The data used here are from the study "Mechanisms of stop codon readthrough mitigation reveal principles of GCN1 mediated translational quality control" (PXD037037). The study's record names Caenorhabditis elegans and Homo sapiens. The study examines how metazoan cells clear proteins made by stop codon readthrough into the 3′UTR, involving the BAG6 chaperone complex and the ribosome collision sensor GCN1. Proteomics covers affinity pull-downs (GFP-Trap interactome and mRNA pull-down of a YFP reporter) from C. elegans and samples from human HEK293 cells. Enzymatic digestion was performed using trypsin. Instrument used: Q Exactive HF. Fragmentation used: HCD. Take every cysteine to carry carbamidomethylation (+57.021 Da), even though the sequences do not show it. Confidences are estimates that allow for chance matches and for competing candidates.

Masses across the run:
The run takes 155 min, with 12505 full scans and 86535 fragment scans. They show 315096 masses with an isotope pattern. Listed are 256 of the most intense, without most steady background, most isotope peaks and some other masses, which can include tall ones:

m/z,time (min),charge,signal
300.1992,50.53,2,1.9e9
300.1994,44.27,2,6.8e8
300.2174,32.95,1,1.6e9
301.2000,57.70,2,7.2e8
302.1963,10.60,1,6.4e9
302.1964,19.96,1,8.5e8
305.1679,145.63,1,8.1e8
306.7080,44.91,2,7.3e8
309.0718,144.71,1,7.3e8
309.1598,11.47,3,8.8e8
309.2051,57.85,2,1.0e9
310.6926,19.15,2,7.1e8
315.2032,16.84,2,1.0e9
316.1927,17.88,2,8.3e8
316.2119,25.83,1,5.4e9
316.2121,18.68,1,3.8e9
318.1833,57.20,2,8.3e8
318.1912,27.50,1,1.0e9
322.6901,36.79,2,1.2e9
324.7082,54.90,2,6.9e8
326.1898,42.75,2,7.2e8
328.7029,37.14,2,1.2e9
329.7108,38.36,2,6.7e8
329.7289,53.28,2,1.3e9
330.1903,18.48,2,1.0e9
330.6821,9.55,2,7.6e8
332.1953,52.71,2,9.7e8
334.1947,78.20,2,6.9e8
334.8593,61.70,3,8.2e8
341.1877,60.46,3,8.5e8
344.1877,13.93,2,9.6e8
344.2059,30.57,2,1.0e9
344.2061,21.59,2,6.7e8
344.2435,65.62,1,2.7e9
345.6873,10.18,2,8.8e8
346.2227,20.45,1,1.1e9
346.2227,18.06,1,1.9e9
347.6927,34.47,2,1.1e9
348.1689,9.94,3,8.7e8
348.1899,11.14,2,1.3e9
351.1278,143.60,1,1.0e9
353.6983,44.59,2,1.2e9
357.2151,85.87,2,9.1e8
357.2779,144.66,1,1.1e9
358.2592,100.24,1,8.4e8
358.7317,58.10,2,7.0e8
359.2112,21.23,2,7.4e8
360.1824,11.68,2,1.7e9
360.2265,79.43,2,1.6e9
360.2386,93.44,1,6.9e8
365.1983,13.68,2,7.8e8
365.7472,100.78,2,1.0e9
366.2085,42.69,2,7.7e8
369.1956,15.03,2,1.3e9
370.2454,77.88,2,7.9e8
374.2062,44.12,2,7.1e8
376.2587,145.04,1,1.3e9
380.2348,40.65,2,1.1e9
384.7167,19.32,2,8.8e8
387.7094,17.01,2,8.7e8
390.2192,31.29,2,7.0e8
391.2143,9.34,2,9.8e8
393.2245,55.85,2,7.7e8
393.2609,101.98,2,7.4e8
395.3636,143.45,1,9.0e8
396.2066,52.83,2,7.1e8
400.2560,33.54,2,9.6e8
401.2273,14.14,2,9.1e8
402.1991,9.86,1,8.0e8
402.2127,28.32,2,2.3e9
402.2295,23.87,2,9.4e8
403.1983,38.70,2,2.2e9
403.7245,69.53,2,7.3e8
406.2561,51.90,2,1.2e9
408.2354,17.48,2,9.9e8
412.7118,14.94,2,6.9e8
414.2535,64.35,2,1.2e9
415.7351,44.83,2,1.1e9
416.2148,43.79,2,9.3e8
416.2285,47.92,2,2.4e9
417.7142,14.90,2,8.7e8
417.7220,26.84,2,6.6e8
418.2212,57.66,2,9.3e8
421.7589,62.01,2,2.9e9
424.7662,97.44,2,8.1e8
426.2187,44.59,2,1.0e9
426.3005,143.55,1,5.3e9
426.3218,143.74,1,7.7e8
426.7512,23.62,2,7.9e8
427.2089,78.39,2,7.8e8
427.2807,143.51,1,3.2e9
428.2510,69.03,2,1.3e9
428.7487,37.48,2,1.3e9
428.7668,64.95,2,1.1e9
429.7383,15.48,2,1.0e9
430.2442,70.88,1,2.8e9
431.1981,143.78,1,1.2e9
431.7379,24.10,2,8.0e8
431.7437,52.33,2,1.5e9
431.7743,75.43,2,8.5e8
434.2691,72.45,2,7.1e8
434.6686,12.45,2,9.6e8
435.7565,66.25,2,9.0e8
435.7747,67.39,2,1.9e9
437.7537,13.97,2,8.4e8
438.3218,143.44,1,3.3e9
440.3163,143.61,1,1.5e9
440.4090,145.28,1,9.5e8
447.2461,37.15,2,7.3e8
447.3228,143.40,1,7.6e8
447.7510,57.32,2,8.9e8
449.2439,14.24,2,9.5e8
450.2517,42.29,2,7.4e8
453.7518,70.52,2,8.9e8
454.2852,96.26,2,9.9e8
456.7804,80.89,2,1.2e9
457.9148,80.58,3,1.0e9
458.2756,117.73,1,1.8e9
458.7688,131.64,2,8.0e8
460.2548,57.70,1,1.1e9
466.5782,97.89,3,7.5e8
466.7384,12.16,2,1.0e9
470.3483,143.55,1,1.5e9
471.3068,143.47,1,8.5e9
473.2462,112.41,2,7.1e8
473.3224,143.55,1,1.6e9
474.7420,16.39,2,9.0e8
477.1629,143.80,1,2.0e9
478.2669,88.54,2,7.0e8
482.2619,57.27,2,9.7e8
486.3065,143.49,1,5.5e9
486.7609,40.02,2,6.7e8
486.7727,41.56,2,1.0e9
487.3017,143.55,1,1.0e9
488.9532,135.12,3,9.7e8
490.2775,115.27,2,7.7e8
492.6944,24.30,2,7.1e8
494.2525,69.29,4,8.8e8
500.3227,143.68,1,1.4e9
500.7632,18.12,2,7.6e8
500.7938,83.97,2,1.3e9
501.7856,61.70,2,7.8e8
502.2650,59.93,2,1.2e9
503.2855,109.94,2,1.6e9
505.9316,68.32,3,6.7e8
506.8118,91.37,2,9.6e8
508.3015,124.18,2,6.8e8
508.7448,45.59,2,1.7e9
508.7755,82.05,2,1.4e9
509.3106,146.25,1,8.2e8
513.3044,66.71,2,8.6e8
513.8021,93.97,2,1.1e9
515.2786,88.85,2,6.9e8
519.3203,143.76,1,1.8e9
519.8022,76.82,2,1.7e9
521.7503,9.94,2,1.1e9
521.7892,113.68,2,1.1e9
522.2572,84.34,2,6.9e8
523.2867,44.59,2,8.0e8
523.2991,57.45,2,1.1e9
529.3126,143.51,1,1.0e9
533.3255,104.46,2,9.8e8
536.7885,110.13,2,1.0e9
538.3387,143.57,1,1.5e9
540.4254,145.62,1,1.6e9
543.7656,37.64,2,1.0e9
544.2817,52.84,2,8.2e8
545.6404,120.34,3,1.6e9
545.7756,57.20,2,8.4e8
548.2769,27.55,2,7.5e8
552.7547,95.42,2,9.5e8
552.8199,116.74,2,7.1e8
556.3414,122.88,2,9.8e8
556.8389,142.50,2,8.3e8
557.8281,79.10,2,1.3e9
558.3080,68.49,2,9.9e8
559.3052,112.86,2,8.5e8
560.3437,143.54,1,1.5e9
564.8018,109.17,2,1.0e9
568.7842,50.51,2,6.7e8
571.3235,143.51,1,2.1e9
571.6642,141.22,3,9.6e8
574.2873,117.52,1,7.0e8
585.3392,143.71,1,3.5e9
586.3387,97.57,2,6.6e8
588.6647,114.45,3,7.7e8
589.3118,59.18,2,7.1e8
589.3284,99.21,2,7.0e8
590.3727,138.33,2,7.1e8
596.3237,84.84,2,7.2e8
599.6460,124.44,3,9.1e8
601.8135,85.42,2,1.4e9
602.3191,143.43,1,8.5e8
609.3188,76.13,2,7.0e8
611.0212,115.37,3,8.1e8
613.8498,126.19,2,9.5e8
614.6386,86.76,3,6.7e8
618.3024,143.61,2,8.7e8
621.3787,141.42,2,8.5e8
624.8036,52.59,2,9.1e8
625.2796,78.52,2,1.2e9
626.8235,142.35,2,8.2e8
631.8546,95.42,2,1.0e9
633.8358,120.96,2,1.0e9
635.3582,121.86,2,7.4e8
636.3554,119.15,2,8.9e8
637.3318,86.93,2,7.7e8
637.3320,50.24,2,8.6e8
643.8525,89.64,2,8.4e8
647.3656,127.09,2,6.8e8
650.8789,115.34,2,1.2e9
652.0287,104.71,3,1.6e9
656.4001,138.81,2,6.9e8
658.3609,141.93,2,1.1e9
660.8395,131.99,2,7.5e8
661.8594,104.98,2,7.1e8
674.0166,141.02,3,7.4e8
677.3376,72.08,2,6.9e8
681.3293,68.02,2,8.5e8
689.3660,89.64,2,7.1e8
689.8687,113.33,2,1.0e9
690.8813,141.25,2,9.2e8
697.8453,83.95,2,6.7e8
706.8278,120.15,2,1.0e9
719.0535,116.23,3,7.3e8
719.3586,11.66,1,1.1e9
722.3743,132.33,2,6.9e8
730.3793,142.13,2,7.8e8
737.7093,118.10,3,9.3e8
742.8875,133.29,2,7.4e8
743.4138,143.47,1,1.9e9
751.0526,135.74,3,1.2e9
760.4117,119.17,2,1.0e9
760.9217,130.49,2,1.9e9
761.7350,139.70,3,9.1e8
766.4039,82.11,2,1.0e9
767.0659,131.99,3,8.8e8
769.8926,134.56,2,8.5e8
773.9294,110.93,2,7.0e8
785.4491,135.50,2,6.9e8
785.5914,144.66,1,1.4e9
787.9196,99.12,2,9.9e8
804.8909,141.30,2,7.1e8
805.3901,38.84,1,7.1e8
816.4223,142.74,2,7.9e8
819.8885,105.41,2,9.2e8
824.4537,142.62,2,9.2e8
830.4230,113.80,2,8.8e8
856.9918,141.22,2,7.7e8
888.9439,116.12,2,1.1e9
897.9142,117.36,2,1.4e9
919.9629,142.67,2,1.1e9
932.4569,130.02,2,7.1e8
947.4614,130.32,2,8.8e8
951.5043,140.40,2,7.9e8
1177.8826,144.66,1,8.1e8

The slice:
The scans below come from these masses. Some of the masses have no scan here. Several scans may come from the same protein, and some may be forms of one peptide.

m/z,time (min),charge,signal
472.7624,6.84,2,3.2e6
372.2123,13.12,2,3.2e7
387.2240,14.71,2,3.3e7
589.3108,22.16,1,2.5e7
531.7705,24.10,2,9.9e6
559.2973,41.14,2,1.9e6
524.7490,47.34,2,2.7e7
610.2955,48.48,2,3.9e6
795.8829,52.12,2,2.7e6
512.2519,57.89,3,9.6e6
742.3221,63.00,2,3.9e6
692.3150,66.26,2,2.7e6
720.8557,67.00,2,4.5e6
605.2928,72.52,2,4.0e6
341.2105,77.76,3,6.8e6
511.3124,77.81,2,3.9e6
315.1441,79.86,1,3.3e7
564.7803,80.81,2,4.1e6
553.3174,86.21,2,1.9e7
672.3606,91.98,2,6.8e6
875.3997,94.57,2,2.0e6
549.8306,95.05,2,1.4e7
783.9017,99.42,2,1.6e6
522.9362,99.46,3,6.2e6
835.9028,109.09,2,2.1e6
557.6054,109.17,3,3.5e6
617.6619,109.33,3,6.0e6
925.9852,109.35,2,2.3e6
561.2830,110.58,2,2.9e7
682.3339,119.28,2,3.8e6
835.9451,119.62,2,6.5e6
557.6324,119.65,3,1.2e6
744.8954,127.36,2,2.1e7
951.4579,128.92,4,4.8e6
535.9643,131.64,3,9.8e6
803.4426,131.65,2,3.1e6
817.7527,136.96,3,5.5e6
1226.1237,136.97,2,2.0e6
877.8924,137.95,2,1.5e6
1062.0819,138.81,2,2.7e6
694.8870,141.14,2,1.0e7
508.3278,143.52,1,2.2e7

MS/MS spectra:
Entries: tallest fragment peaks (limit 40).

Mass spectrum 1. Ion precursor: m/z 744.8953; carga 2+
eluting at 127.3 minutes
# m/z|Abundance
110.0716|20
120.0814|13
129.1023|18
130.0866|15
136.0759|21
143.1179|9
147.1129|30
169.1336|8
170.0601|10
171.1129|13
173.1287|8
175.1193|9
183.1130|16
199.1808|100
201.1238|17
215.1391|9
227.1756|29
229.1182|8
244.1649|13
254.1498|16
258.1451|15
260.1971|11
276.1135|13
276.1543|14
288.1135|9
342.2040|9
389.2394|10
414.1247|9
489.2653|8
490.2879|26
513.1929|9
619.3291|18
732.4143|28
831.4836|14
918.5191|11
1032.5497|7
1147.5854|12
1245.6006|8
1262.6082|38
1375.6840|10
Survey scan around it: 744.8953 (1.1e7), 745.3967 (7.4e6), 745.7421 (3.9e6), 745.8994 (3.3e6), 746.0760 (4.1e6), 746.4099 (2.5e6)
Fragment assignments:
147.11	y1 +K
276.15	y2 +E
389.24	y3 +L
490.29	y4 +T
619.33	y5 +E
732.41	y6 +I
831.48	y7 +V
918.52	y8 +S
1032.55	y9 +N
1147.59	y10 +D
1262.61	y11 +D
1375.68	y12 +L
227.18	b2 +IL
342.20	b3 +D
129.10	y1-H2O
130.09	y1-NH3
258.15	y2-H2O
199.18	a2
201.12	int LD-CO
215.14	int TL
229.12	int LD
Proposed peptide: ILDDNSVIETLEK
Confidence: 99%
Next best: none
From: Dynein heavy chain, cytoplasmic (dhc-1, Q19020)

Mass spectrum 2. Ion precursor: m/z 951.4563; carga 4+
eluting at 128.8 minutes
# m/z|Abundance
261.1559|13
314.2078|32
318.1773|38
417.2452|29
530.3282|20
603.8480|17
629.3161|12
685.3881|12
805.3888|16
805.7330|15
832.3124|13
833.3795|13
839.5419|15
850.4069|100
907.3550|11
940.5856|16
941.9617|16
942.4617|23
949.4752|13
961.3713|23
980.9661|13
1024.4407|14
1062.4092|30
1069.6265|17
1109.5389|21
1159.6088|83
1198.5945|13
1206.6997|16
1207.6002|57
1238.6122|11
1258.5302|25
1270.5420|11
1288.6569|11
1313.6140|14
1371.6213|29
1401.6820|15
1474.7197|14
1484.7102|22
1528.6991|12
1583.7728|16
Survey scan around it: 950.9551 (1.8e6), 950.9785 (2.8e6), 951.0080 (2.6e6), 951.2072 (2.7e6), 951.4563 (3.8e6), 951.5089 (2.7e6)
Fragment assignments:
1238.61	y11
1401.68	y12 +Y
980.97	y17++
1109.54	y20++ +GSL
1207.60	y22++ +PV
805.39	y22+++
1024.44	b9
1198.59	y22-H2O++
907.36	b8-H2O
1270.54	b11-H2O
Proposed peptide: IQYCN(deam)GTSVYTVPVGSLTDTEIYTEHSHQTTVAK with an M+2 precursor
Confidence: 55%
Next best: something else 45%
From: Actin-interacting protein 1 (unc-78, Q11176), if the peptide is right

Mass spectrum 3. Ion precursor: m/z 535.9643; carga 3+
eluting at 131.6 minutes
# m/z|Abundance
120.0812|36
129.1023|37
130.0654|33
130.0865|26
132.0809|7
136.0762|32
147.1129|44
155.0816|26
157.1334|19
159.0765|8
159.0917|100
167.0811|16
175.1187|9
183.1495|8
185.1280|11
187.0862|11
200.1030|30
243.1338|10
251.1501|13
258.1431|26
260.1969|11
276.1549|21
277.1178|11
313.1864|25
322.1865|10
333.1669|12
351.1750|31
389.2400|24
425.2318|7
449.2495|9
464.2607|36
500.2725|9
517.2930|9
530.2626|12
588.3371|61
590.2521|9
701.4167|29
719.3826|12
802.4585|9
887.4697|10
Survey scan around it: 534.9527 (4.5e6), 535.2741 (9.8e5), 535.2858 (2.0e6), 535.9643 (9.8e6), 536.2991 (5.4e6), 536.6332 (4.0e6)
Fragment assignments:
147.11	y1 +K
276.15	y2 +E
389.24	y3 +L
517.29	y4 +Q
588.34	y5 +A
701.42	y6 +L
351.18	b3 +NVH
464.26	b4 +L
719.38	b7 +APS
129.10	y1-H2O
130.09	y1-NH3
258.14	y2-H2O
500.27	y4-NH3
333.17	b3-H2O
157.13	int LA-CO
185.13	int LA
200.10	int AQ
243.13	int LE
251.15	int HL
313.19	int LAQ
322.19	int HLA
159.09	Imm-W
Proposed peptide: NVHLAPSWLAQLEK
Confidence: 99%
Next best: none
From: Dynein heavy chain, cytoplasmic (dhc-1, Q19020)

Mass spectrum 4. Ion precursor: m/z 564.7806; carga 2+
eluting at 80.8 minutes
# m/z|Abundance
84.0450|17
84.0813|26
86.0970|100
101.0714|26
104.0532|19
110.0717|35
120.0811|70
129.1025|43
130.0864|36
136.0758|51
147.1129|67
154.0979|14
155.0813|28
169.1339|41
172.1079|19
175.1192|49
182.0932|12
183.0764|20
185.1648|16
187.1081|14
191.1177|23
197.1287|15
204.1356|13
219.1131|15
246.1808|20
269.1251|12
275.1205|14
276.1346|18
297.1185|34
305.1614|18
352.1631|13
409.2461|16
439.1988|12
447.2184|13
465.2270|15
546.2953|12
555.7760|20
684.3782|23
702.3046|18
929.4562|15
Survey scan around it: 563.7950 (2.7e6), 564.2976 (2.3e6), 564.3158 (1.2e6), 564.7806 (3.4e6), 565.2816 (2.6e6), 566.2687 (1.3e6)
Fragment assignments:
147.11	y1 +K
246.18	y2 +V
409.25	y3 +Y
684.38	y5 +FQ
929.46	y8 +GGM
465.23	y8++
129.10	y1-H2O
130.09	y1-NH3
182.09	b2-H2O
183.08	b2-NH3
297.12	b4-NH3
702.30	b7-H2O
101.07	a1
172.11	a2
555.78	prec-H2O++
276.13	int FQ
439.20	int FQY
84.05	Imm-Q-NH3
84.08	Imm-K-NH3
104.05	Imm-M
120.08	Imm-F
136.08	Imm-Y
Proposed peptide: QAGGMFQYVK
Confidence: 99%
Next best: none
From: BRO1 domain-containing protein BROX homolog (B0507.2, Q22885)

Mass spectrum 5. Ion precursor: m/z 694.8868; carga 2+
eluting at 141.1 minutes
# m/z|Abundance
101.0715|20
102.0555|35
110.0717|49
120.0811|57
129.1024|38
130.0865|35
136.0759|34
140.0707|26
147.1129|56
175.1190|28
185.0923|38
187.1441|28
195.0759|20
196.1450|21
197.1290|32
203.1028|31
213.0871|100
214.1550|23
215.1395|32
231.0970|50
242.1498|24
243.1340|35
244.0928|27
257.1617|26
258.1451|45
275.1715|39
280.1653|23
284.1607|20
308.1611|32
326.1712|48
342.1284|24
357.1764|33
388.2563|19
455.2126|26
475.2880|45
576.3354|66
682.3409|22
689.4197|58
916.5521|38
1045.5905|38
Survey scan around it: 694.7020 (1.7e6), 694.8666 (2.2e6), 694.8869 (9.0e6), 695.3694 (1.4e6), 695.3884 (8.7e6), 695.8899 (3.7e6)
Fragment assignments:
147.11	y1 +K
275.17	y2 +Q
388.26	y3 +I
475.29	y4 +S
576.34	y5 +T
689.42	y6 +L
916.55	y8 +NL
1045.59	y9 +E
231.10	b2 +ET
129.10	y1-H2O
130.09	y1-NH3
257.16	y2-H2O
258.15	y2-NH3
213.09	b2-H2O
326.17	b3-H2O
455.21	b4-H2O
682.34	b6-H2O
102.06	a1
203.10	a2
187.14	int TI-CO
197.13	int TI-H2O
214.16	int IQ-CO
215.14	int TI
242.15	int IQ
243.13	int IE
244.09	int EN
357.18	int IEN
101.07	Imm-Q
Proposed peptide: ETIENLLTSIQK
Confidence: 99%
Next best: none
From: Dynein heavy chain, cytoplasmic (dhc-1, Q19020)

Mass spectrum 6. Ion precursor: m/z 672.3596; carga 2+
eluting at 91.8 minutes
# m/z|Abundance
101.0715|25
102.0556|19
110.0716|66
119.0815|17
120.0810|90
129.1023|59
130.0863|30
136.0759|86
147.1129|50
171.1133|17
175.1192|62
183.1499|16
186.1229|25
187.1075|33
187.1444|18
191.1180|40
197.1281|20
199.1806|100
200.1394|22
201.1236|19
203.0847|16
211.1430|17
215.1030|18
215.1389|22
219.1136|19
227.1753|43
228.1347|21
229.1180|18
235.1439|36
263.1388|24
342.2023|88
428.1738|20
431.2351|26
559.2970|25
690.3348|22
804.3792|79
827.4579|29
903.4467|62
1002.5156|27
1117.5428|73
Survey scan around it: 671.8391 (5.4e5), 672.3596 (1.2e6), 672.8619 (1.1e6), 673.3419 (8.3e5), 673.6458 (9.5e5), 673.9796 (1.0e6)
Fragment assignments:
175.12	y1 +R
431.24	y4 +GAQ
559.30	y5 +Q
690.33	y6 +M
804.38	y7 +N
903.45	y8 +V
1002.52	y9 +V
1117.54	y10 +D
227.18	b2 +IL
342.20	b3 +D
199.18	a2
187.11	int DV-CO
201.12	int LD-CO
215.10	int DV
229.12	int LD
101.07	Imm-Q
Proposed peptide: ILDVVNMQGAQR
Confidence: 99%
Next best: none
From: Dynein heavy chain, cytoplasmic (dhc-1, Q19020)

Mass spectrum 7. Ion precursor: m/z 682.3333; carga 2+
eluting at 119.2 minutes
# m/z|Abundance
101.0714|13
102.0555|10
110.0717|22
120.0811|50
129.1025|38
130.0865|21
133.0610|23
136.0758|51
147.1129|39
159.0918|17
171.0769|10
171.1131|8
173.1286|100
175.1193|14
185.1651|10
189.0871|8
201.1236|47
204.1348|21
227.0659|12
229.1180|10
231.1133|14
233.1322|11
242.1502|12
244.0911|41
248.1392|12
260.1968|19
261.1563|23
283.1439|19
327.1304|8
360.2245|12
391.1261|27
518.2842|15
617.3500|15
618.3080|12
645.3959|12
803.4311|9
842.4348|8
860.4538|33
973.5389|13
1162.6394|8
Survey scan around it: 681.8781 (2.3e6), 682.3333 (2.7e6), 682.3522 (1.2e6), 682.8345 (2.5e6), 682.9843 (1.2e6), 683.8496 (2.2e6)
Fragment assignments:
147.11	y1 +K
260.20	y2 +L
518.28	y4 +EE
617.35	y5 +V
803.43	y6 +W
860.45	y7 +G
973.54	y8 +I
244.09	b2 +DQ
391.13	b3 +M(ox)
129.10	y1-H2O
130.09	y1-NH3
842.43	y7-H2O
227.07	b2-NH3
327.13	b3-CH4SO
101.07	Imm-Q
102.06	Imm-E
159.09	Imm-W
Proposed peptide: DQM(ox)IGWVEELK
Confidence: 99%
Next best: none
From: Dynein heavy chain, cytoplasmic (dhc-1, Q19020)

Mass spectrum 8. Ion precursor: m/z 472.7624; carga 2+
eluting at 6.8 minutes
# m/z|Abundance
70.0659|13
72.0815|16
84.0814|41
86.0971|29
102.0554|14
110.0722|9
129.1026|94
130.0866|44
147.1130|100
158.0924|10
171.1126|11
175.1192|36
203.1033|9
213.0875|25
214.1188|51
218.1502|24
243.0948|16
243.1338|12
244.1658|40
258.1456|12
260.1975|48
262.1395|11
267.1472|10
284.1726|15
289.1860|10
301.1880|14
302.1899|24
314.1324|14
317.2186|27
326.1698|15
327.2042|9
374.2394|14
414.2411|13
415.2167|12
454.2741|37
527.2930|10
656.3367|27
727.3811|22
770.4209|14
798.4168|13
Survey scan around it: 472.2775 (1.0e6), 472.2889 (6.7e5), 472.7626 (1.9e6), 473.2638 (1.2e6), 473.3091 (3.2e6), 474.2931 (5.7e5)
Fragment assignments:
147.11	y1 +K
218.15	y2 +A
289.19	y3 +A
527.29	b4
656.34	b5 +E
727.38	b6 +A
798.42	b7 +A
129.10	y1-H2O
130.09	y1-NH3
770.42	a7
84.08	Imm-K-NH3
86.10	Imm-L/I
102.06	Imm-E
Proposed peptide: RLEQEAAK
Confidence: 98%
Next best: none
From: Dynein heavy chain, cytoplasmic (dhc-1, Q19020)

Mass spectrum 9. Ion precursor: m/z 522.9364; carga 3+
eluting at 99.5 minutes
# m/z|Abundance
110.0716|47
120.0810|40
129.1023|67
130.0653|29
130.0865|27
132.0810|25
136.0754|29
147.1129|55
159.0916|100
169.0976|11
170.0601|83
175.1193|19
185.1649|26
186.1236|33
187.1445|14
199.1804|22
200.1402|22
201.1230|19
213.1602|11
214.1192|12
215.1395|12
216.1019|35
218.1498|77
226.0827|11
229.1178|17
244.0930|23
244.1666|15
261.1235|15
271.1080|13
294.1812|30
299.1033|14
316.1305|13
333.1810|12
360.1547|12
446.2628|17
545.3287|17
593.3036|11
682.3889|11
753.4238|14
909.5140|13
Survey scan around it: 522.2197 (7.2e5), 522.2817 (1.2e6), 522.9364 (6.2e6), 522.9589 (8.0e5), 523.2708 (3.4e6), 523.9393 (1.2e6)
Fragment assignments:
147.11	y1 +K
218.15	y2 +A
333.18	y3 +D
446.26	y4 +I
545.33	y5 +V
682.39	y6 +H
753.42	y7 +A
909.51	y9 +GV
316.13	b2 +WE
129.10	y1-H2O
130.09	y1-NH3
200.14	y2-H2O
201.12	y2-NH3
110.07	Imm-H
159.09	Imm-W
Proposed peptide: WENVEGVAHVIDAK
Confidence: 99%
Next best: none
From: Dynein heavy chain, cytoplasmic (dhc-1, Q19020)

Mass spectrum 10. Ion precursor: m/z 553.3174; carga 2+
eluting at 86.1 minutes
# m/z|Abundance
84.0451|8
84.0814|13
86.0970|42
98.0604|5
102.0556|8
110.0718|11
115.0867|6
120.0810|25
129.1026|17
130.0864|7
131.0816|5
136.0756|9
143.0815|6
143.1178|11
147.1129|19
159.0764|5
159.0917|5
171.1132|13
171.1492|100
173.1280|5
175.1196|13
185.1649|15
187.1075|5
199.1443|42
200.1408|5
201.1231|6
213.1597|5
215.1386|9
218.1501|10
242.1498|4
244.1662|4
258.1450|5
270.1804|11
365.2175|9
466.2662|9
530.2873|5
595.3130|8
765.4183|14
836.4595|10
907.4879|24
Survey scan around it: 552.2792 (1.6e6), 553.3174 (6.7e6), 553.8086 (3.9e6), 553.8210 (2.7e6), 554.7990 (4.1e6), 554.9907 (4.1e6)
Fragment assignments:
147.11	y1 +K
218.15	y2 +A
365.22	y3 +F
466.27	y4 +T
595.31	y5 +E
765.42	y7 +GI
836.46	y8 +A
907.49	y9 +A
199.14	b2 +VV
270.18	b3 +A
129.10	y1-H2O
130.09	y1-NH3
200.14	y2-H2O
201.12	y2-NH3
171.15	a2
115.09	int AA-CO
143.08	int AA
143.12	int VA-CO
171.11	int VA
242.15	int VAA
84.05	Imm-E-H2O
84.08	Imm-K-NH3
86.10	Imm-L/I
102.06	Imm-E
120.08	Imm-F
Proposed peptide: VVAAGIETFAK
Confidence: 99%
Next best: none
From: Atypical kinase coq-8, mitochondrial (coq-8, Q18486)

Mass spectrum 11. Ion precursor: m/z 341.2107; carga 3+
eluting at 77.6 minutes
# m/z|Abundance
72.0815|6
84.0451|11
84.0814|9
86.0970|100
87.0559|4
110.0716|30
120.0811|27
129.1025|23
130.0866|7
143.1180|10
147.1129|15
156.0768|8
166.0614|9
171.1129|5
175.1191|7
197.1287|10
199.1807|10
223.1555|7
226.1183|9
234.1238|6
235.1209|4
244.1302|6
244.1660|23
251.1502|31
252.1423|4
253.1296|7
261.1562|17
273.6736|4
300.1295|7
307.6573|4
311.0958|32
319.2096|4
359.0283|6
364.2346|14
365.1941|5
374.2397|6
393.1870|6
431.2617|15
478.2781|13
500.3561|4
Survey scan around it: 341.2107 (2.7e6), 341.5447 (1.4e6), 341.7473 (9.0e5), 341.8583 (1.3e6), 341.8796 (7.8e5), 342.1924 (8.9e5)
Fragment assignments:
147.11	y1 +K
261.16	y2 +N
374.24	y3 +L
431.26	y4 +G
251.15	b2 +IH
364.23	b3 +L
478.28	b4 +N
129.10	y1-H2O
130.09	y1-NH3
244.13	y2-NH3
223.16	a2
143.12	int IG-CO
171.11	int IG
365.19	int HLN
84.08	Imm-K-NH3
86.10	Imm-L/I
87.06	Imm-N
110.07	Imm-H
Proposed peptide: IHLNIGLNK
Confidence: 99%
Next best: none
From: Dynein heavy chain, cytoplasmic (dhc-1, Q19020)

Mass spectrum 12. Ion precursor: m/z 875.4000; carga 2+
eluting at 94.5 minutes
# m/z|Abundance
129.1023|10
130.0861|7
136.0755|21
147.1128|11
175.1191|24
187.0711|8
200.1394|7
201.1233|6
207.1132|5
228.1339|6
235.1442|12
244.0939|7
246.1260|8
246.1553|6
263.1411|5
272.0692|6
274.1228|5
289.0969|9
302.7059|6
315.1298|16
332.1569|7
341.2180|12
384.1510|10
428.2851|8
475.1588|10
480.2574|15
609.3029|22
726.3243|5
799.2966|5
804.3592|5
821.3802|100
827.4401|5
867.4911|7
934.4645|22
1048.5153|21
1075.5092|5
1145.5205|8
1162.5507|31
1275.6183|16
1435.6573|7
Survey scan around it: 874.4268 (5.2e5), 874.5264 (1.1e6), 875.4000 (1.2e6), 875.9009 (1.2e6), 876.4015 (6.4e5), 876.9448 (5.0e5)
Fragment assignments:
175.12	y1 +R
246.16	y2 +A
480.26	y4 +SF
609.30	y5 +E
821.38	y7 +PD
934.46	y8 +L
1048.52	y9 +N
1162.55	y10 +N
1275.62	y11 +L
1435.66	y12 +C
187.07	b2 +AD
315.13	b3 +Q
475.16	b4 +C
804.36	y7-NH3
1145.52	y10-NH3
799.30	b7-NH3
200.14	int LN-CO
228.13	int LN
244.09	int DQ
246.13	int CL-CO
274.12	int CL
289.10	int QC
Proposed peptide: ADQCLNNLPDESFAR
Confidence: 99%
Next best: none
From: BRO1 domain-containing protein BROX homolog (B0507.2, Q22885)

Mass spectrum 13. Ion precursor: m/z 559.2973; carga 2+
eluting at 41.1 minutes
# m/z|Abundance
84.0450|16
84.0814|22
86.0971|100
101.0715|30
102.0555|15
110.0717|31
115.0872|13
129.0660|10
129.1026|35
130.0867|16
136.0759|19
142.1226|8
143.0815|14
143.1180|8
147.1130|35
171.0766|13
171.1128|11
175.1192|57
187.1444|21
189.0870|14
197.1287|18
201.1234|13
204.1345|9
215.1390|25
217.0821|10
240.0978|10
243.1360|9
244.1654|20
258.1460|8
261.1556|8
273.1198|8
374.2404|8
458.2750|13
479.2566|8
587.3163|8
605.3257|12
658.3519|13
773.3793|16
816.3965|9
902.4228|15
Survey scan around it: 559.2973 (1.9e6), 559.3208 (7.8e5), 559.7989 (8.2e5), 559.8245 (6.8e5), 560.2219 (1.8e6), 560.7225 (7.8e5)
Fragment assignments:
147.11	y1 +K
605.33	y6
143.08	b2 +AA
129.10	y1-H2O
130.09	y1-NH3
587.32	y6-H2O
479.26	y9-H2O++
115.09	a2
84.05	Imm-E-H2O
84.08	Imm-K-NH3
86.10	Imm-L/I
101.07	Imm-Q
102.06	Imm-E
Proposed peptide: AAQEISLNGSK
Confidence: 90%
Next best: none
From: Alpha-catenin-like protein hmp-1 (hmp-1, P90947)

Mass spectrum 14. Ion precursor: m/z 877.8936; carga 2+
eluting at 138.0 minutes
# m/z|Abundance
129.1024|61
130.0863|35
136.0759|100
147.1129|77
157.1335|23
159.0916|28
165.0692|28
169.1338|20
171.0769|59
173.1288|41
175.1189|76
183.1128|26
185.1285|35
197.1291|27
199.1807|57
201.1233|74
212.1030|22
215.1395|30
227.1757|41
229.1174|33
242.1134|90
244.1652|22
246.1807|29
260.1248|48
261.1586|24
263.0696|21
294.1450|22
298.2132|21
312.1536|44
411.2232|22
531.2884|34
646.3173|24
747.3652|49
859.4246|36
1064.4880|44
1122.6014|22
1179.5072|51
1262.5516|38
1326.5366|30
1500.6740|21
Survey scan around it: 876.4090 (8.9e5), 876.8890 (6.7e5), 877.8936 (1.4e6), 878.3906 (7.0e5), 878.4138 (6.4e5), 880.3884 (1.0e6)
Fragment assignments:
175.12	y1 +R
531.29	y4 +LNE
646.32	y5 +D
747.37	y6 +T
1064.49	y8 +WM
1179.51	y9 +D
1326.54	y10 +M(ox)
229.12	b2 +EV
1262.55	y10-CH4SO
312.15	b3-H2O
411.22	b4-H2O
201.12	a2
159.09	Imm-W
Proposed peptide: EVTVM(ox)DWMTDLNER
Confidence: 99%
Next best: none
From: Dynein heavy chain, cytoplasmic (dhc-1, Q19020)

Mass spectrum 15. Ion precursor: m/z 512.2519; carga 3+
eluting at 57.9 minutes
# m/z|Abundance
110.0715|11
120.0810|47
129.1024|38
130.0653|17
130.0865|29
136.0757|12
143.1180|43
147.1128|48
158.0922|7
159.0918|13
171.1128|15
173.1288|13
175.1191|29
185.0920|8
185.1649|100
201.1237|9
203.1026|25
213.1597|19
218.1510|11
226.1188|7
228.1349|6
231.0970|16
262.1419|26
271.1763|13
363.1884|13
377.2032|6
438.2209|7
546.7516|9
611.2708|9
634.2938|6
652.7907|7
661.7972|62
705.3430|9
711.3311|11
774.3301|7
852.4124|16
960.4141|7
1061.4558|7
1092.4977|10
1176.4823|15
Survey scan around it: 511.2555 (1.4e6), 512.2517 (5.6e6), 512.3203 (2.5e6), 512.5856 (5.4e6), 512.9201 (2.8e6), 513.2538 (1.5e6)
Fragment assignments:
147.11	y1 +K
262.14	y2 +D
363.19	y3 +T
1092.50	y8
546.75	y8++
611.27	y9++ +E
661.80	y10++ +T
711.33	y11++ +V
213.16	b2 +LV
129.10	y1-H2O
130.09	y1-NH3
652.79	y10-H2O++
185.16	a2
173.13	int VT-CO
201.12	int VT
203.10	int TE-CO
231.10	int TE
159.09	Imm-W
Proposed peptide: LVTEEEREWTDK
Confidence: 99%
Next best: none
From: Dynein heavy chain, cytoplasmic (dhc-1, Q19020)

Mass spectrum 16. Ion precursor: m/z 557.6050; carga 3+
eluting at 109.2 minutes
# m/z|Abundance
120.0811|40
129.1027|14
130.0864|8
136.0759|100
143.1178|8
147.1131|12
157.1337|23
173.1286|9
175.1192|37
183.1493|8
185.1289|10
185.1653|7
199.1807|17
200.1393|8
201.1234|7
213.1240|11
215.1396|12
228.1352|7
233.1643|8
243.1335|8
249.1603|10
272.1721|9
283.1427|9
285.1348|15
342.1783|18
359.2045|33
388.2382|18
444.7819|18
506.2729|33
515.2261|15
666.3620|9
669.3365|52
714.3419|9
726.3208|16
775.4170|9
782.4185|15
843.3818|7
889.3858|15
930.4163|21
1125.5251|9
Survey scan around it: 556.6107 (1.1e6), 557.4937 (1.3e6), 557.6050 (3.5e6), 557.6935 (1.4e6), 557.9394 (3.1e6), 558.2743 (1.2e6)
Fragment assignments:
175.12	y1 +R
359.20	y3 +PS
506.27	y4 +F
669.34	y5 +Y
782.42	y6 +L
285.13	b2 +HF
515.23	b4 +TE
726.32	b7 +PGG
889.39	b8 +Y
342.18	y3-NH3
120.08	Imm-F
136.08	Imm-Y
Proposed peptide: HFTEPGGYLYFPSR
Confidence: 99%
Next best: none
From: CUB-like domain-containing protein (dod-24, Q9XUH3)

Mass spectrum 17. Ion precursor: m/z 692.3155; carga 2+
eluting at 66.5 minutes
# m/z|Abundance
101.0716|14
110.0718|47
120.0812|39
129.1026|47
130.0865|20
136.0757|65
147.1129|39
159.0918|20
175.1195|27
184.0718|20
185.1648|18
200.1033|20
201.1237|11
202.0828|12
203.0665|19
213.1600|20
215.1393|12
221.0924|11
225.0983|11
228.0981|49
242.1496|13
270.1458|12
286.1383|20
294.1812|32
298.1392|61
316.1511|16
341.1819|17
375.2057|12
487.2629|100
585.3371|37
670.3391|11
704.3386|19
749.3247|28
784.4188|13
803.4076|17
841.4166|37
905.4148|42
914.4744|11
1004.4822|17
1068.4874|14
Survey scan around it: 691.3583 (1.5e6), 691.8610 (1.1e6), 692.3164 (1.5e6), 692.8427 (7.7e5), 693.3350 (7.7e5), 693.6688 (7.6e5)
Fragment assignments:
175.12	y1 +R
487.26	y4 +PNT
749.32	y6 +M(ox)D
905.41	y8 +GV
1068.49	y9 +Y
203.07	b2 +DS
316.15	b3 +L
841.42	y8-CH4SO
1004.48	y9-CH4SO
298.14	b3-H2O
136.08	Imm-Y
Proposed peptide: DSLYGVM(ox)DPNTR
Confidence: 99%
Next best: none
From: Dynein heavy chain, cytoplasmic (dhc-1, Q19020)

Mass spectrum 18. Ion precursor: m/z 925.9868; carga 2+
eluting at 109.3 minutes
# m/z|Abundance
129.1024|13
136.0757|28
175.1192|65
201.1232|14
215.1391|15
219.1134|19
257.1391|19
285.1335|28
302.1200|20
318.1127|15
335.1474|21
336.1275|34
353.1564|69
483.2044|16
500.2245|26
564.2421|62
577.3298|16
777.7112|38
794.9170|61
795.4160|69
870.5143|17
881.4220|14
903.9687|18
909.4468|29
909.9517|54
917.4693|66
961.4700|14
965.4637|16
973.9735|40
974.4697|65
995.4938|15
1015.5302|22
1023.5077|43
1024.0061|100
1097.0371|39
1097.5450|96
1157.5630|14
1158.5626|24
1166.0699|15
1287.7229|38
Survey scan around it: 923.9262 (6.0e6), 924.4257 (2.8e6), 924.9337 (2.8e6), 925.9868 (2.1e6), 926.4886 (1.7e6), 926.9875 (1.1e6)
Fragment assignments:
175.12	y1 +R
1287.72	y12
564.24	b4
961.47	b8
917.47	prec-NH3++
136.08	Imm-Y
Proposed peptide: RYEDQIGVVETAITTR
Confidence: 60%
Next best: something else 40%
From: Dynein heavy chain, cytoplasmic (dhc-1, Q19020), if the peptide is right

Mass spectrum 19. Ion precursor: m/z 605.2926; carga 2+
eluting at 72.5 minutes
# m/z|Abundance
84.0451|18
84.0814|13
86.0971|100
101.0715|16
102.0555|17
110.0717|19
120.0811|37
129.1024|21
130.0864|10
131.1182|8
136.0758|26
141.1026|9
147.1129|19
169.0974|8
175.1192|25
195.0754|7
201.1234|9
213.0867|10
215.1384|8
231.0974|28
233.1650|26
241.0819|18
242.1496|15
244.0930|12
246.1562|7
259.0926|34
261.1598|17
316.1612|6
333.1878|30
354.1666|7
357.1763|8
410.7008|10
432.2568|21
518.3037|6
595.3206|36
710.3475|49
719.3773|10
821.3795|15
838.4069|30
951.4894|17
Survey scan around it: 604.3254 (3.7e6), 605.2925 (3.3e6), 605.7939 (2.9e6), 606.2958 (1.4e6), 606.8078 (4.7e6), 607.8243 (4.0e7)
Fragment assignments:
175.12	y1 +R
246.16	y2 +A
333.19	y3 +S
432.26	y4 +V
595.32	y5 +Y
710.35	y6 +D
838.41	y7 +Q
951.49	y8 +L
259.09	b2 +EE
316.16	y3-NH3
821.38	y7-NH3
410.70	y7-H2O++
241.08	b2-H2O
354.17	b3-H2O
102.06	a1
231.10	a2
242.15	int LQ
244.09	int QD
357.18	int LQD
84.05	Imm-E-H2O
86.10	Imm-L/I
101.07	Imm-Q
136.08	Imm-Y
Proposed peptide: EELQDYVSAR
Confidence: 99%
Next best: none
From: Dynein heavy chain, cytoplasmic (dhc-1, Q19020)

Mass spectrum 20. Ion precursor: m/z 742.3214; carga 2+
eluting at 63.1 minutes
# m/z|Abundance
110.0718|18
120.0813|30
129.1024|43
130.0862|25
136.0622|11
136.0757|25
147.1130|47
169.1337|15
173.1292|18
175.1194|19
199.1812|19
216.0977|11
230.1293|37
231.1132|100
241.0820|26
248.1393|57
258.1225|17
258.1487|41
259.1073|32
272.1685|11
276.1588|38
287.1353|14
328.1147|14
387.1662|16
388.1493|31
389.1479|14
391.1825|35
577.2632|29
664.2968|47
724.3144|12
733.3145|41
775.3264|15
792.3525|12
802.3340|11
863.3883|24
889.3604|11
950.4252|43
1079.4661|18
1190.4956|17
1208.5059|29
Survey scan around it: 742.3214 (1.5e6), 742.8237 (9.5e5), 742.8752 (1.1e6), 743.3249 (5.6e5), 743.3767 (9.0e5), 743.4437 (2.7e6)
Fragment assignments:
147.11	y1 +K
276.16	y2 +E
391.18	y3 +D
577.26	y4 +W
664.30	y5 +S
792.35	y6 +Q
863.39	y7 +A
950.43	y8 +S
1079.47	y9 +E
129.10	y1-H2O
130.09	y1-NH3
258.15	y2-H2O
775.33	y6-NH3
258.12	b2-H2O
259.11	b2-NH3
387.17	b3-H2O
388.15	b3-NH3
802.33	b7-H2O
889.36	b8-H2O
248.14	a2
733.31	prec-H2O++
216.10	int QS
287.14	int SAQ
389.15	int SWD
120.08	Imm-F
Proposed peptide: QFEESAQSWDEK
Confidence: 99%
Next best: none
From: Dynein heavy chain, cytoplasmic (dhc-1, Q19020)

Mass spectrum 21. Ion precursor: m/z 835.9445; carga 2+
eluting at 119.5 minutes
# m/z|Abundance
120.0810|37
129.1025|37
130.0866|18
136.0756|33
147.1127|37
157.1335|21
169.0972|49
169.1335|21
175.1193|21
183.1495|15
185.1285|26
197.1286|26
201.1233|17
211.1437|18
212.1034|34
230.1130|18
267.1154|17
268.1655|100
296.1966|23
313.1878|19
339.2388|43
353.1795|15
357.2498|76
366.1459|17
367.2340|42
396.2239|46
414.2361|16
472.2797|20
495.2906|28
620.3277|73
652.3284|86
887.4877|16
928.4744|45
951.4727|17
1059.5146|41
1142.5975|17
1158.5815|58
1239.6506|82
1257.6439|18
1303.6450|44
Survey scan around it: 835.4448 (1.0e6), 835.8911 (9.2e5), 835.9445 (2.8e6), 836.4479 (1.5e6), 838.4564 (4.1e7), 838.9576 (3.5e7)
Fragment assignments:
147.11	y1 +K
357.25	y3 +PL
472.28	y4 +D
928.47	y9
1059.51	y10 +M
1158.58	y11 +V
1257.64	y12 +V
185.13	b2 +AL
313.19	b3 +Q
414.24	b4 +T
129.10	y1-H2O
130.09	y1-NH3
339.24	y3-H2O
1239.65	y12-H2O
620.33	y12-H2O++
396.22	b4-H2O
495.29	b5-H2O
157.13	a2
183.15	int PL-CO
201.12	int TV
211.14	int PL
212.10	int QT-H2O
230.11	int QT
Proposed peptide: ALQTVVMGGQDVDPLK
Confidence: 99%
Next best: none
From: Atypical kinase coq-8, mitochondrial (coq-8, Q18486)

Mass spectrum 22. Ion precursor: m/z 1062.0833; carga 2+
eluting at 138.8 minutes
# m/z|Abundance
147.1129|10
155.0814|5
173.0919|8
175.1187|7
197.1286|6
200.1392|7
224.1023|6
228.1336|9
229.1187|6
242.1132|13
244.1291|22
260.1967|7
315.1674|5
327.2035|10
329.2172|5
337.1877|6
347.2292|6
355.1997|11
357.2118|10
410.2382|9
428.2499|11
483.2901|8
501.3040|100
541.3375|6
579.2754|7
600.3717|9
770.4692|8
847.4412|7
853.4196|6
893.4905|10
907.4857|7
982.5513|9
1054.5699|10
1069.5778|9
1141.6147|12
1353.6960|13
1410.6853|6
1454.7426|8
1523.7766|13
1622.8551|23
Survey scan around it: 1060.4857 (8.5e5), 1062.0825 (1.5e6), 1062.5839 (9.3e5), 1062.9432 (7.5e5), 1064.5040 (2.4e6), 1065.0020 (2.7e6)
Fragment assignments:
147.11	y1 +K
260.20	y2 +L
347.23	y3 +S
501.30	y5 +PG
600.37	y6 +V
770.47	y8 +GI
982.55	y10 +PD
1069.58	y11 +S
1454.74	y14 +THF
173.09	b2 +TA
244.13	b3 +A
357.21	b4 +L
428.25	b5 +A
541.34	b6 +L
907.49	b9 +QTH
1054.57	b10 +F
1141.61	b11 +S
1353.70	b13 +PD
1410.69	b14 +G
1523.78	b15 +I
1622.86	b16 +V
329.22	y3-H2O
483.29	y5-H2O
155.08	b2-H2O
410.24	b5-H2O
197.13	int VP
224.10	int PGS-H2O
242.11	int PGS
327.20	int AALA
355.20	int PGSL
Proposed peptide: TAALALQTHFSPDGIVPGSLK
Confidence: 99%
Next best: none
From: Dynein heavy chain, cytoplasmic (dhc-1, Q19020)

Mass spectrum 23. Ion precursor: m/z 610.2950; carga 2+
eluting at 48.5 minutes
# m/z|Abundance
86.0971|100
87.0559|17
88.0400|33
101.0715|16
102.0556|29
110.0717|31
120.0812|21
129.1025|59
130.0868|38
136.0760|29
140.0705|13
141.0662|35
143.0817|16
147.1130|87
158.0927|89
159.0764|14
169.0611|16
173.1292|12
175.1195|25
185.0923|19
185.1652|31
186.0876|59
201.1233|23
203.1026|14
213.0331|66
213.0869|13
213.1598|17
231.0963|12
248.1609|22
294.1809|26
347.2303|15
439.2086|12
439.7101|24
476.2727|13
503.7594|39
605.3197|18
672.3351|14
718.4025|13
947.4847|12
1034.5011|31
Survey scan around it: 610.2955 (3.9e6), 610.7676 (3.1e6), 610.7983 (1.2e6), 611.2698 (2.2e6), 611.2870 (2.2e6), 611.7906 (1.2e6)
Fragment assignments:
147.11	y1 +K
248.16	y2 +T
347.23	y3 +V
476.27	y4 +E
605.32	y5 +E
718.40	y6 +L
1034.50	y9 +SND
186.09	b2 +NA
129.10	y1-H2O
130.09	y1-NH3
169.06	b2-NH3
87.06	a1
158.09	a2
141.07	int AS-H2O
159.08	int AS
173.13	int VT-CO
201.12	int VT
86.10	Imm-L/I
88.04	Imm-D
102.06	Imm-E
Proposed peptide: NASNDLEEVTK
Confidence: 99%
Next best: none
From: BRO1 domain-containing protein BROX homolog (B0507.2, Q22885)

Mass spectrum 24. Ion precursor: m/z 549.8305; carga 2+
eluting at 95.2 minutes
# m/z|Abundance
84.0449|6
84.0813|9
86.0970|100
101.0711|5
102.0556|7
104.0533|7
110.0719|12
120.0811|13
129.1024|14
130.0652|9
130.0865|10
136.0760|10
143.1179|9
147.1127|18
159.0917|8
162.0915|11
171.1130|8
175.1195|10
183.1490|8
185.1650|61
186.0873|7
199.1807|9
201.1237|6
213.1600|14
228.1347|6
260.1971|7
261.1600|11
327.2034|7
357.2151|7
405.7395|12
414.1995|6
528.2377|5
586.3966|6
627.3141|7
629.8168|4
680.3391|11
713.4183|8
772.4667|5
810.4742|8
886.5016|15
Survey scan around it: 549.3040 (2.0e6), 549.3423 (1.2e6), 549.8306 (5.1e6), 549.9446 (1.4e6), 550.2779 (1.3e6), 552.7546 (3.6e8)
Fragment assignments:
147.11	y1 +K
260.20	y2 +L
586.40	y5 +LNV
886.50	y8 +NAD
213.16	b2 +IV
327.20	b3 +N
129.10	y1-H2O
130.09	y1-NH3
185.17	a2
186.09	int NA
228.13	int LN
414.20	int NADL
84.08	Imm-K-NH3
86.10	Imm-L/I
Proposed peptide: IVNADLNVLK
Confidence: 99%
Next best: none
From: Dynein heavy chain, cytoplasmic (dhc-1, Q19020)

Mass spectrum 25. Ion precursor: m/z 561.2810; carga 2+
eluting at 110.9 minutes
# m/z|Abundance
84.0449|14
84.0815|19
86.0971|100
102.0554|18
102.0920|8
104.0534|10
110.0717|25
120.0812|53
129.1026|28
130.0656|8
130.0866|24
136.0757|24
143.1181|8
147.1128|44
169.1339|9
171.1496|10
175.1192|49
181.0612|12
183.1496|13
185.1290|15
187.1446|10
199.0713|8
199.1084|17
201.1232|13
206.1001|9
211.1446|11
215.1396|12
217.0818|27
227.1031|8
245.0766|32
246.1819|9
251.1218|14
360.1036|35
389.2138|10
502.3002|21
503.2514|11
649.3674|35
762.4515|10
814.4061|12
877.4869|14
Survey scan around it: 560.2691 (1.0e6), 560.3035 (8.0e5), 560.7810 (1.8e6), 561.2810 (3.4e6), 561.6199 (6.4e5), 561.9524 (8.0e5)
Fragment assignments:
175.12	y1 +R
389.21	y3 +VD
502.30	y4 +I
649.37	y5 +F
762.45	y6 +L
877.49	y7 +D
245.08	b2 +DE
360.10	b3 +D
814.41	b7-H2O
217.08	a2
84.04	Imm-E-H2O
86.10	Imm-L/I
102.06	Imm-E
120.08	Imm-F
Proposed peptide: DEDLFIVDR
Confidence: 99%
Next best: none
From: Ribosome biogenesis protein NOP53 (Y39B6A.33, Q9NEU5)

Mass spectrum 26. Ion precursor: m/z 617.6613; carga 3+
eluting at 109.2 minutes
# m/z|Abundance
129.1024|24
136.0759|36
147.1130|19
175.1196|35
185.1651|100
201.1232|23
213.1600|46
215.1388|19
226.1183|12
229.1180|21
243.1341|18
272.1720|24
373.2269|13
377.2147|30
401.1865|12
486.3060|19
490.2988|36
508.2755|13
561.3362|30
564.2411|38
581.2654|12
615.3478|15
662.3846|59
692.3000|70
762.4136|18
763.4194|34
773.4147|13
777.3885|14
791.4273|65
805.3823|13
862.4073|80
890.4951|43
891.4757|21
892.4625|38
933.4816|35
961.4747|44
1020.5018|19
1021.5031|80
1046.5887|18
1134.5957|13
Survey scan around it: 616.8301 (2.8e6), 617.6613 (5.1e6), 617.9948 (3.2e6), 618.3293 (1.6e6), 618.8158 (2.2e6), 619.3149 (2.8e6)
Fragment assignments:
175.12	y1 +R
377.21	y3 +TT
490.30	y4 +I
561.34	y5 +A
662.38	y6 +T
791.43	y7 +E
890.50	y8 +V
1046.59	y10 +GV
564.24	b4
692.30	b5 +Q
805.38	b6 +I
862.41	b7 +G
961.47	b8 +V
773.41	y7-H2O
777.39	a6
933.48	a8
201.12	int VE-CO
215.14	int IT
229.12	int VE
136.08	Imm-Y
Proposed peptide: RYEDQIGVVETAITTR
Confidence: 99%
Next best: none
From: Dynein heavy chain, cytoplasmic (dhc-1, Q19020)
Probably co-isolated: VLEEFELTPR (2+, m/z 616.83): b2 213.16, y2 272.17, y4 486.31, y5 615.35, y6 762.41, y8 1020.50

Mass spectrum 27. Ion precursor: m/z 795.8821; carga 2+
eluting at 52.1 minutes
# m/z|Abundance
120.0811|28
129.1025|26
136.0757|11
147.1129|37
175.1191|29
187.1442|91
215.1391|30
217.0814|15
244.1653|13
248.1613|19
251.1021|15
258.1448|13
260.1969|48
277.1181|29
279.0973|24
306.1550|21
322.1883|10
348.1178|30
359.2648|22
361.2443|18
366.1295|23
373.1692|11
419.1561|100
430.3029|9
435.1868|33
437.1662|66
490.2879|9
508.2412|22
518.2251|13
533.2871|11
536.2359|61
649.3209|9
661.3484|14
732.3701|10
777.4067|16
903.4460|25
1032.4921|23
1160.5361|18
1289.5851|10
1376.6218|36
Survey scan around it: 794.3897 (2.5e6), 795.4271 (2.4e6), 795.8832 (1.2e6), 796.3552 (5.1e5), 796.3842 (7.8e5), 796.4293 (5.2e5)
Fragment assignments:
175.12	y1 +R
306.16	y2 +M
533.29	y4 +NL
661.35	y5 +Q
903.45	y7 +NQ
1032.49	y8 +E
1160.54	y9 +Q
1289.59	y10 +E
1376.62	y11 +S
215.14	b2 +TI
508.24	y8-NH3++
187.14	a2
Proposed peptide: TISEQENQQNLMR
Confidence: 99%
Next best: none
From: Alpha-catenin-like protein hmp-1 (hmp-1, P90947)

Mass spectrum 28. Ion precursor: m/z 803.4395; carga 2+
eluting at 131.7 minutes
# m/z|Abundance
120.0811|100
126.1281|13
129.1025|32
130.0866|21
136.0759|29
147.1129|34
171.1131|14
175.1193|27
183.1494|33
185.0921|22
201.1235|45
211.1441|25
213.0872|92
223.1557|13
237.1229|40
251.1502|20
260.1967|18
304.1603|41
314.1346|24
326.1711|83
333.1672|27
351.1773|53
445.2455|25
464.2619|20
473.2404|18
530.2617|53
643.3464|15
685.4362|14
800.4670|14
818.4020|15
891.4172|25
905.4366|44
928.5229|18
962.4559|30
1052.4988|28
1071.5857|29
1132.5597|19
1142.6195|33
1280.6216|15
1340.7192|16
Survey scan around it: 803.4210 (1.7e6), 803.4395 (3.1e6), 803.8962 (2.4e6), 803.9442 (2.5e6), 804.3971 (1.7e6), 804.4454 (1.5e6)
The same neutral mass as scan 3, in a different charge state and at about the same time. Shared peaks include that scan's b3, b4 and y1.
Fragment assignments:
147.11	y1 +K
1071.59	y9
1142.62	y10 +A
351.18	b3 +NVH
464.26	b4 +L
129.10	y1-H2O
130.09	y1-NH3
333.17	b3-H2O
Proposed peptide: NVHLAPSWLAQLEK
Confidence: 90%
Next best: none
From: Dynein heavy chain, cytoplasmic (dhc-1, Q19020)
Probably co-isolated: DIPDLFSGNNSADLK (2+, m/z 803.39): y2 260.20, b3 326.17, y8 818.40, y9 905.44, y10 1052.50

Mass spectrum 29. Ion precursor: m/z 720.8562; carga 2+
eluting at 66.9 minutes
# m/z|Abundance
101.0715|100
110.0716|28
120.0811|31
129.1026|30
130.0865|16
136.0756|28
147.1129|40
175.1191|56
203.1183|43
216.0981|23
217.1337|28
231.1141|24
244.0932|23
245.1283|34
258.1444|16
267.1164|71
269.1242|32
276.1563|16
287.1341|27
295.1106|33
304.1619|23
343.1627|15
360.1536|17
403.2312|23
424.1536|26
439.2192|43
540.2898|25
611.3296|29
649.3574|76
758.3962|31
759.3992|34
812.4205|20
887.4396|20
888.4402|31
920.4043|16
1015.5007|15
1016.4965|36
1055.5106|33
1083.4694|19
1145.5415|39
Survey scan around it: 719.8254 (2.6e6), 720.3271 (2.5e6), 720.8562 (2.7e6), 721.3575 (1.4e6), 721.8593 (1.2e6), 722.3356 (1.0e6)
Fragment assignments:
147.11	y1 +K
276.16	y2 +E
439.22	y3 +Y
649.36	y5 +PI
812.42	y6 +Y
1055.51	y8 +DQ
287.13	b3 +ASQ
129.10	y1-H2O
130.09	y1-NH3
258.14	y2-H2O
269.12	b3-H2O
343.16	int QVD
101.07	Imm-Q
136.08	Imm-Y
Proposed peptide: ASQVDQYPIYEK
Confidence: 99%
Next best: none
From: Putative acid phosphatase 11 (pho-11, Q09451)
Probably co-isolated: M(ox)FEQEFAHVER (2+, m/z 719.83): y1 175.12, b2 295.11, y2 304.16, y3 403.23, b3 424.15, y4 540.29, y5 611.33, y6 758.40, y7 887.44, y8 1015.50

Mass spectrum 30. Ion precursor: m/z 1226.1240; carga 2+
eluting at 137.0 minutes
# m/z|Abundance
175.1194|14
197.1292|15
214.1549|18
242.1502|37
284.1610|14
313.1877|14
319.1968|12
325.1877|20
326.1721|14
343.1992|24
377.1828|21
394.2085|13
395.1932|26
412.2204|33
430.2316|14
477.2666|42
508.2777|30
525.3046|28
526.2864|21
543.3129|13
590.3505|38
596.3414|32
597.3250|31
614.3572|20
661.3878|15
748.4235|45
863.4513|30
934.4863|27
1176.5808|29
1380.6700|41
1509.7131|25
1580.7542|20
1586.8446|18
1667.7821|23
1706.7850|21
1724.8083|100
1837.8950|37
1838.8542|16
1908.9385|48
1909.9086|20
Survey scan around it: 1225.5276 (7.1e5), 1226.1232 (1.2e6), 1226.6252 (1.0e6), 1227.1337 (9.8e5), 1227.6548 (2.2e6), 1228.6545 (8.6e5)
Fragment assignments:
319.20	y3 +ATK
477.27	y5 +GT
590.35	y6 +L
661.39	y7 +A
748.42	y8 +S
863.45	y9 +D
934.49	y10 +A
1176.58	y12 +NQ
1380.67	y14 +GF
1509.71	y15 +E
1580.75	y16 +A
1667.78	y17 +S
1724.81	y18 +G
1837.90	y19 +I
1908.94	y20 +A
242.15	b2 +QL
343.20	b3 +T
430.23	b4 +S
543.31	b5 +I
614.36	b6 +A
1706.79	y18-H2O
325.19	b3-H2O
326.17	b3-NH3
412.22	b4-H2O
525.30	b5-H2O
526.29	b5-NH3
596.34	b6-H2O
597.33	b6-NH3
214.15	a2
Proposed peptide: QLTSIAIGSAEGFNQADSALGTATK
Confidence: 99%
Next best: none
From: Dynein heavy chain, cytoplasmic (dhc-1, Q19020)

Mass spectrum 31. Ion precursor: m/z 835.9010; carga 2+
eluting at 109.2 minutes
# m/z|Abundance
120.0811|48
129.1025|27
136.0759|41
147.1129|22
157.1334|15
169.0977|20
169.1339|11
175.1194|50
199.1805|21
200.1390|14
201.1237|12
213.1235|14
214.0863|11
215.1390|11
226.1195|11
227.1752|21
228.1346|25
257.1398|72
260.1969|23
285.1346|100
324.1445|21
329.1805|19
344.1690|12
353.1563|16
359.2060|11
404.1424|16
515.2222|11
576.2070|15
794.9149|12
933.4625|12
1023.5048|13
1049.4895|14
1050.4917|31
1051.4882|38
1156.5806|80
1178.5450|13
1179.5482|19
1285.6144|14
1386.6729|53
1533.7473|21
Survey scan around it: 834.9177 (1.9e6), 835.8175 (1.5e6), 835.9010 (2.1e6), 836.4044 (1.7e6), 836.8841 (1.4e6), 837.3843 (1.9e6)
The same neutral mass as scan 16, at another charge and at about the same time. The peaks in common include scan 16's b2, b4, y1 and y3.
Fragment assignments:
175.12	y1 +R
359.21	y3 +PS
1156.58	y10
1285.61	y11 +E
1386.67	y12 +T
1533.75	y13 +F
285.13	b2 +HF
515.22	b4 +TE
257.14	a2
120.08	Imm-F
136.08	Imm-Y
Proposed peptide: HFTEPGGYLYFPSR
Confidence: 90%
Next best: none
From: CUB-like domain-containing protein (dod-24, Q9XUH3)

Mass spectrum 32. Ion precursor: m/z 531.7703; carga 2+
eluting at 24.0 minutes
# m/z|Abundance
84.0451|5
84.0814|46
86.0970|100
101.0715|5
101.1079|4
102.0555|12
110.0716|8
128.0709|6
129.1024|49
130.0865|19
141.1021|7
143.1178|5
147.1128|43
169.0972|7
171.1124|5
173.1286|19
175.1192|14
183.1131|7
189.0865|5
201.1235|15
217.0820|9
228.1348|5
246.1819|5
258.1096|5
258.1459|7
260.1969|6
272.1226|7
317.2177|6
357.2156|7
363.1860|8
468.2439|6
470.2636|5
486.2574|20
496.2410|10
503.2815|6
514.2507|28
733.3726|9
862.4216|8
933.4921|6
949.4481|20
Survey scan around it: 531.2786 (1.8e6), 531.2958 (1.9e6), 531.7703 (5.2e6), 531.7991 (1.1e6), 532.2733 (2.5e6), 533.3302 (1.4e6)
Fragment assignments:
147.11	y1 +K
246.18	y2 +V
503.28	y4 +EQ
733.37	y6 +TE
862.42	y7 +E
949.45	y8 +S
201.12	b2 +IS
129.10	y1-H2O
130.09	y1-NH3
357.22	y3-NH3
486.26	y4-NH3
183.11	b2-H2O
173.13	a2
189.09	int SE-CO
217.08	int SE
228.13	int QV
258.11	int EQ
84.05	Imm-E-H2O
84.08	Imm-K-NH3
86.10	Imm-L/I
101.07	Imm-Q
101.11	Imm-K
102.06	Imm-E
Proposed peptide: ISETEEQVK
Confidence: 99%
Next best: none
From: Dynein heavy chain, cytoplasmic (dhc-1, Q19020)

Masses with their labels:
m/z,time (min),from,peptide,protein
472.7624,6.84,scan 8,RLEQEAAK,dhc-1
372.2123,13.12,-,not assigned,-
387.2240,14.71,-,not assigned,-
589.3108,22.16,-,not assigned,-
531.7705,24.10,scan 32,ISETEEQVK,dhc-1
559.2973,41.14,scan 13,AAQEISLNGSK,hmp-1
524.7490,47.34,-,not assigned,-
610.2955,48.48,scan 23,NASNDLEEVTK,B0507.2
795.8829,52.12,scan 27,TISEQENQQNLMR,hmp-1
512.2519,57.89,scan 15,LVTEEEREWTDK,dhc-1
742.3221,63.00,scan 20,QFEESAQSWDEK,dhc-1
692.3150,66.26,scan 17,DSLYGVM(ox)DPNTR,dhc-1
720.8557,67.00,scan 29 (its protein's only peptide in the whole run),ASQVDQYPIYEK,pho-11 (rests on one peptide)
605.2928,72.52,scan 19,EELQDYVSAR,dhc-1
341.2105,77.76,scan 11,IHLNIGLNK,dhc-1
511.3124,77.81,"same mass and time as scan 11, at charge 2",IHLNIGLNK,dhc-1
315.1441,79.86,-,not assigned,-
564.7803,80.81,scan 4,QAGGMFQYVK,B0507.2
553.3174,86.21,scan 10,VVAAGIETFAK,coq-8
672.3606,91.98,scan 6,ILDVVNMQGAQR,dhc-1
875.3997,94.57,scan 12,ADQCLNNLPDESFAR,B0507.2
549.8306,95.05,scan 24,IVNADLNVLK,dhc-1
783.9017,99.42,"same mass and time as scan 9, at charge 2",WENVEGVAHVIDAK,dhc-1
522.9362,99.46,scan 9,WENVEGVAHVIDAK,dhc-1
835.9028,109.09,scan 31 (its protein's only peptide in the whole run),HFTEPGGYLYFPSR,dod-24 (rests on one peptide)
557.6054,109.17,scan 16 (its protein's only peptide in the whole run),HFTEPGGYLYFPSR,dod-24 (rests on one peptide)
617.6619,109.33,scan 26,RYEDQIGVVETAITTR,dhc-1
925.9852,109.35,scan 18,RYEDQIGVVETAITTR (uncertain),"dhc-1, if the peptide is right"
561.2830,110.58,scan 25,DEDLFIVDR,Y39B6A.33
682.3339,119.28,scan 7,DQM(ox)IGWVEELK,dhc-1
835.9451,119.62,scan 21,ALQTVVMGGQDVDPLK,coq-8
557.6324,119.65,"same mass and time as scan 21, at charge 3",ALQTVVMGGQDVDPLK,coq-8
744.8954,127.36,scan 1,ILDDNSVIETLEK,dhc-1
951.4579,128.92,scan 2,IQYCN(deam)GTSVYTVPVGSLTDTEIYTEHSHQTTVAK with an M+2 precursor (uncertain),"unc-78, if the peptide is right"
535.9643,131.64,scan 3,NVHLAPSWLAQLEK,dhc-1
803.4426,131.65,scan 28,NVHLAPSWLAQLEK,dhc-1
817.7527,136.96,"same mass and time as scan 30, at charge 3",QLTSIAIGSAEGFNQADSALGTATK,dhc-1
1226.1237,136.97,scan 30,QLTSIAIGSAEGFNQADSALGTATK,dhc-1
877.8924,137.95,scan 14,EVTVM(ox)DWMTDLNER,dhc-1
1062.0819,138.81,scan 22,TAALALQTHFSPDGIVPGSLK,dhc-1
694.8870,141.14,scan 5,ETIENLLTSIQK,dhc-1
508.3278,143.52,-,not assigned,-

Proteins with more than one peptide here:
- Scans 1, 3, 5, 6, 7, 8, 9, 11, 14, 15, 17, 19, 20, 22, 24, 26, 28, 30 and 32: 18 peptides of Dynein heavy chain, cytoplasmic (dhc-1, Q19020). These scans cover residues 534-549, 835-844, 851-862, 1482-1493, 1555-1566, 2183-2196, 2201-2212, 2359-2379, 2779-2790, 2830-2839, 3142-3159, 3361-3368, 3703-3715, 4013-4037, 4046-4059, 4251-4261 and 4409-4422 of its 4568 residues. Scan 18 may belong here too.
- Scans 4, 12 and 23: 3 peptides of BRO1 domain-containing protein BROX homolog (B0507.2, Q22885). These scans cover residues 49-59, 159-168 and 233-247 of its 427 residues.
- Scans 10 and 21: 2 peptides of Atypical kinase coq-8, mitochondrial (coq-8, Q18486). These scans cover residues 48-63 and 89-99 of its 755 residues.
- Scans 13 and 27: 2 peptides of Alpha-catenin-like protein hmp-1 (hmp-1, P90947). These scans cover residues 668-680 and 751-761 of its 927 residues.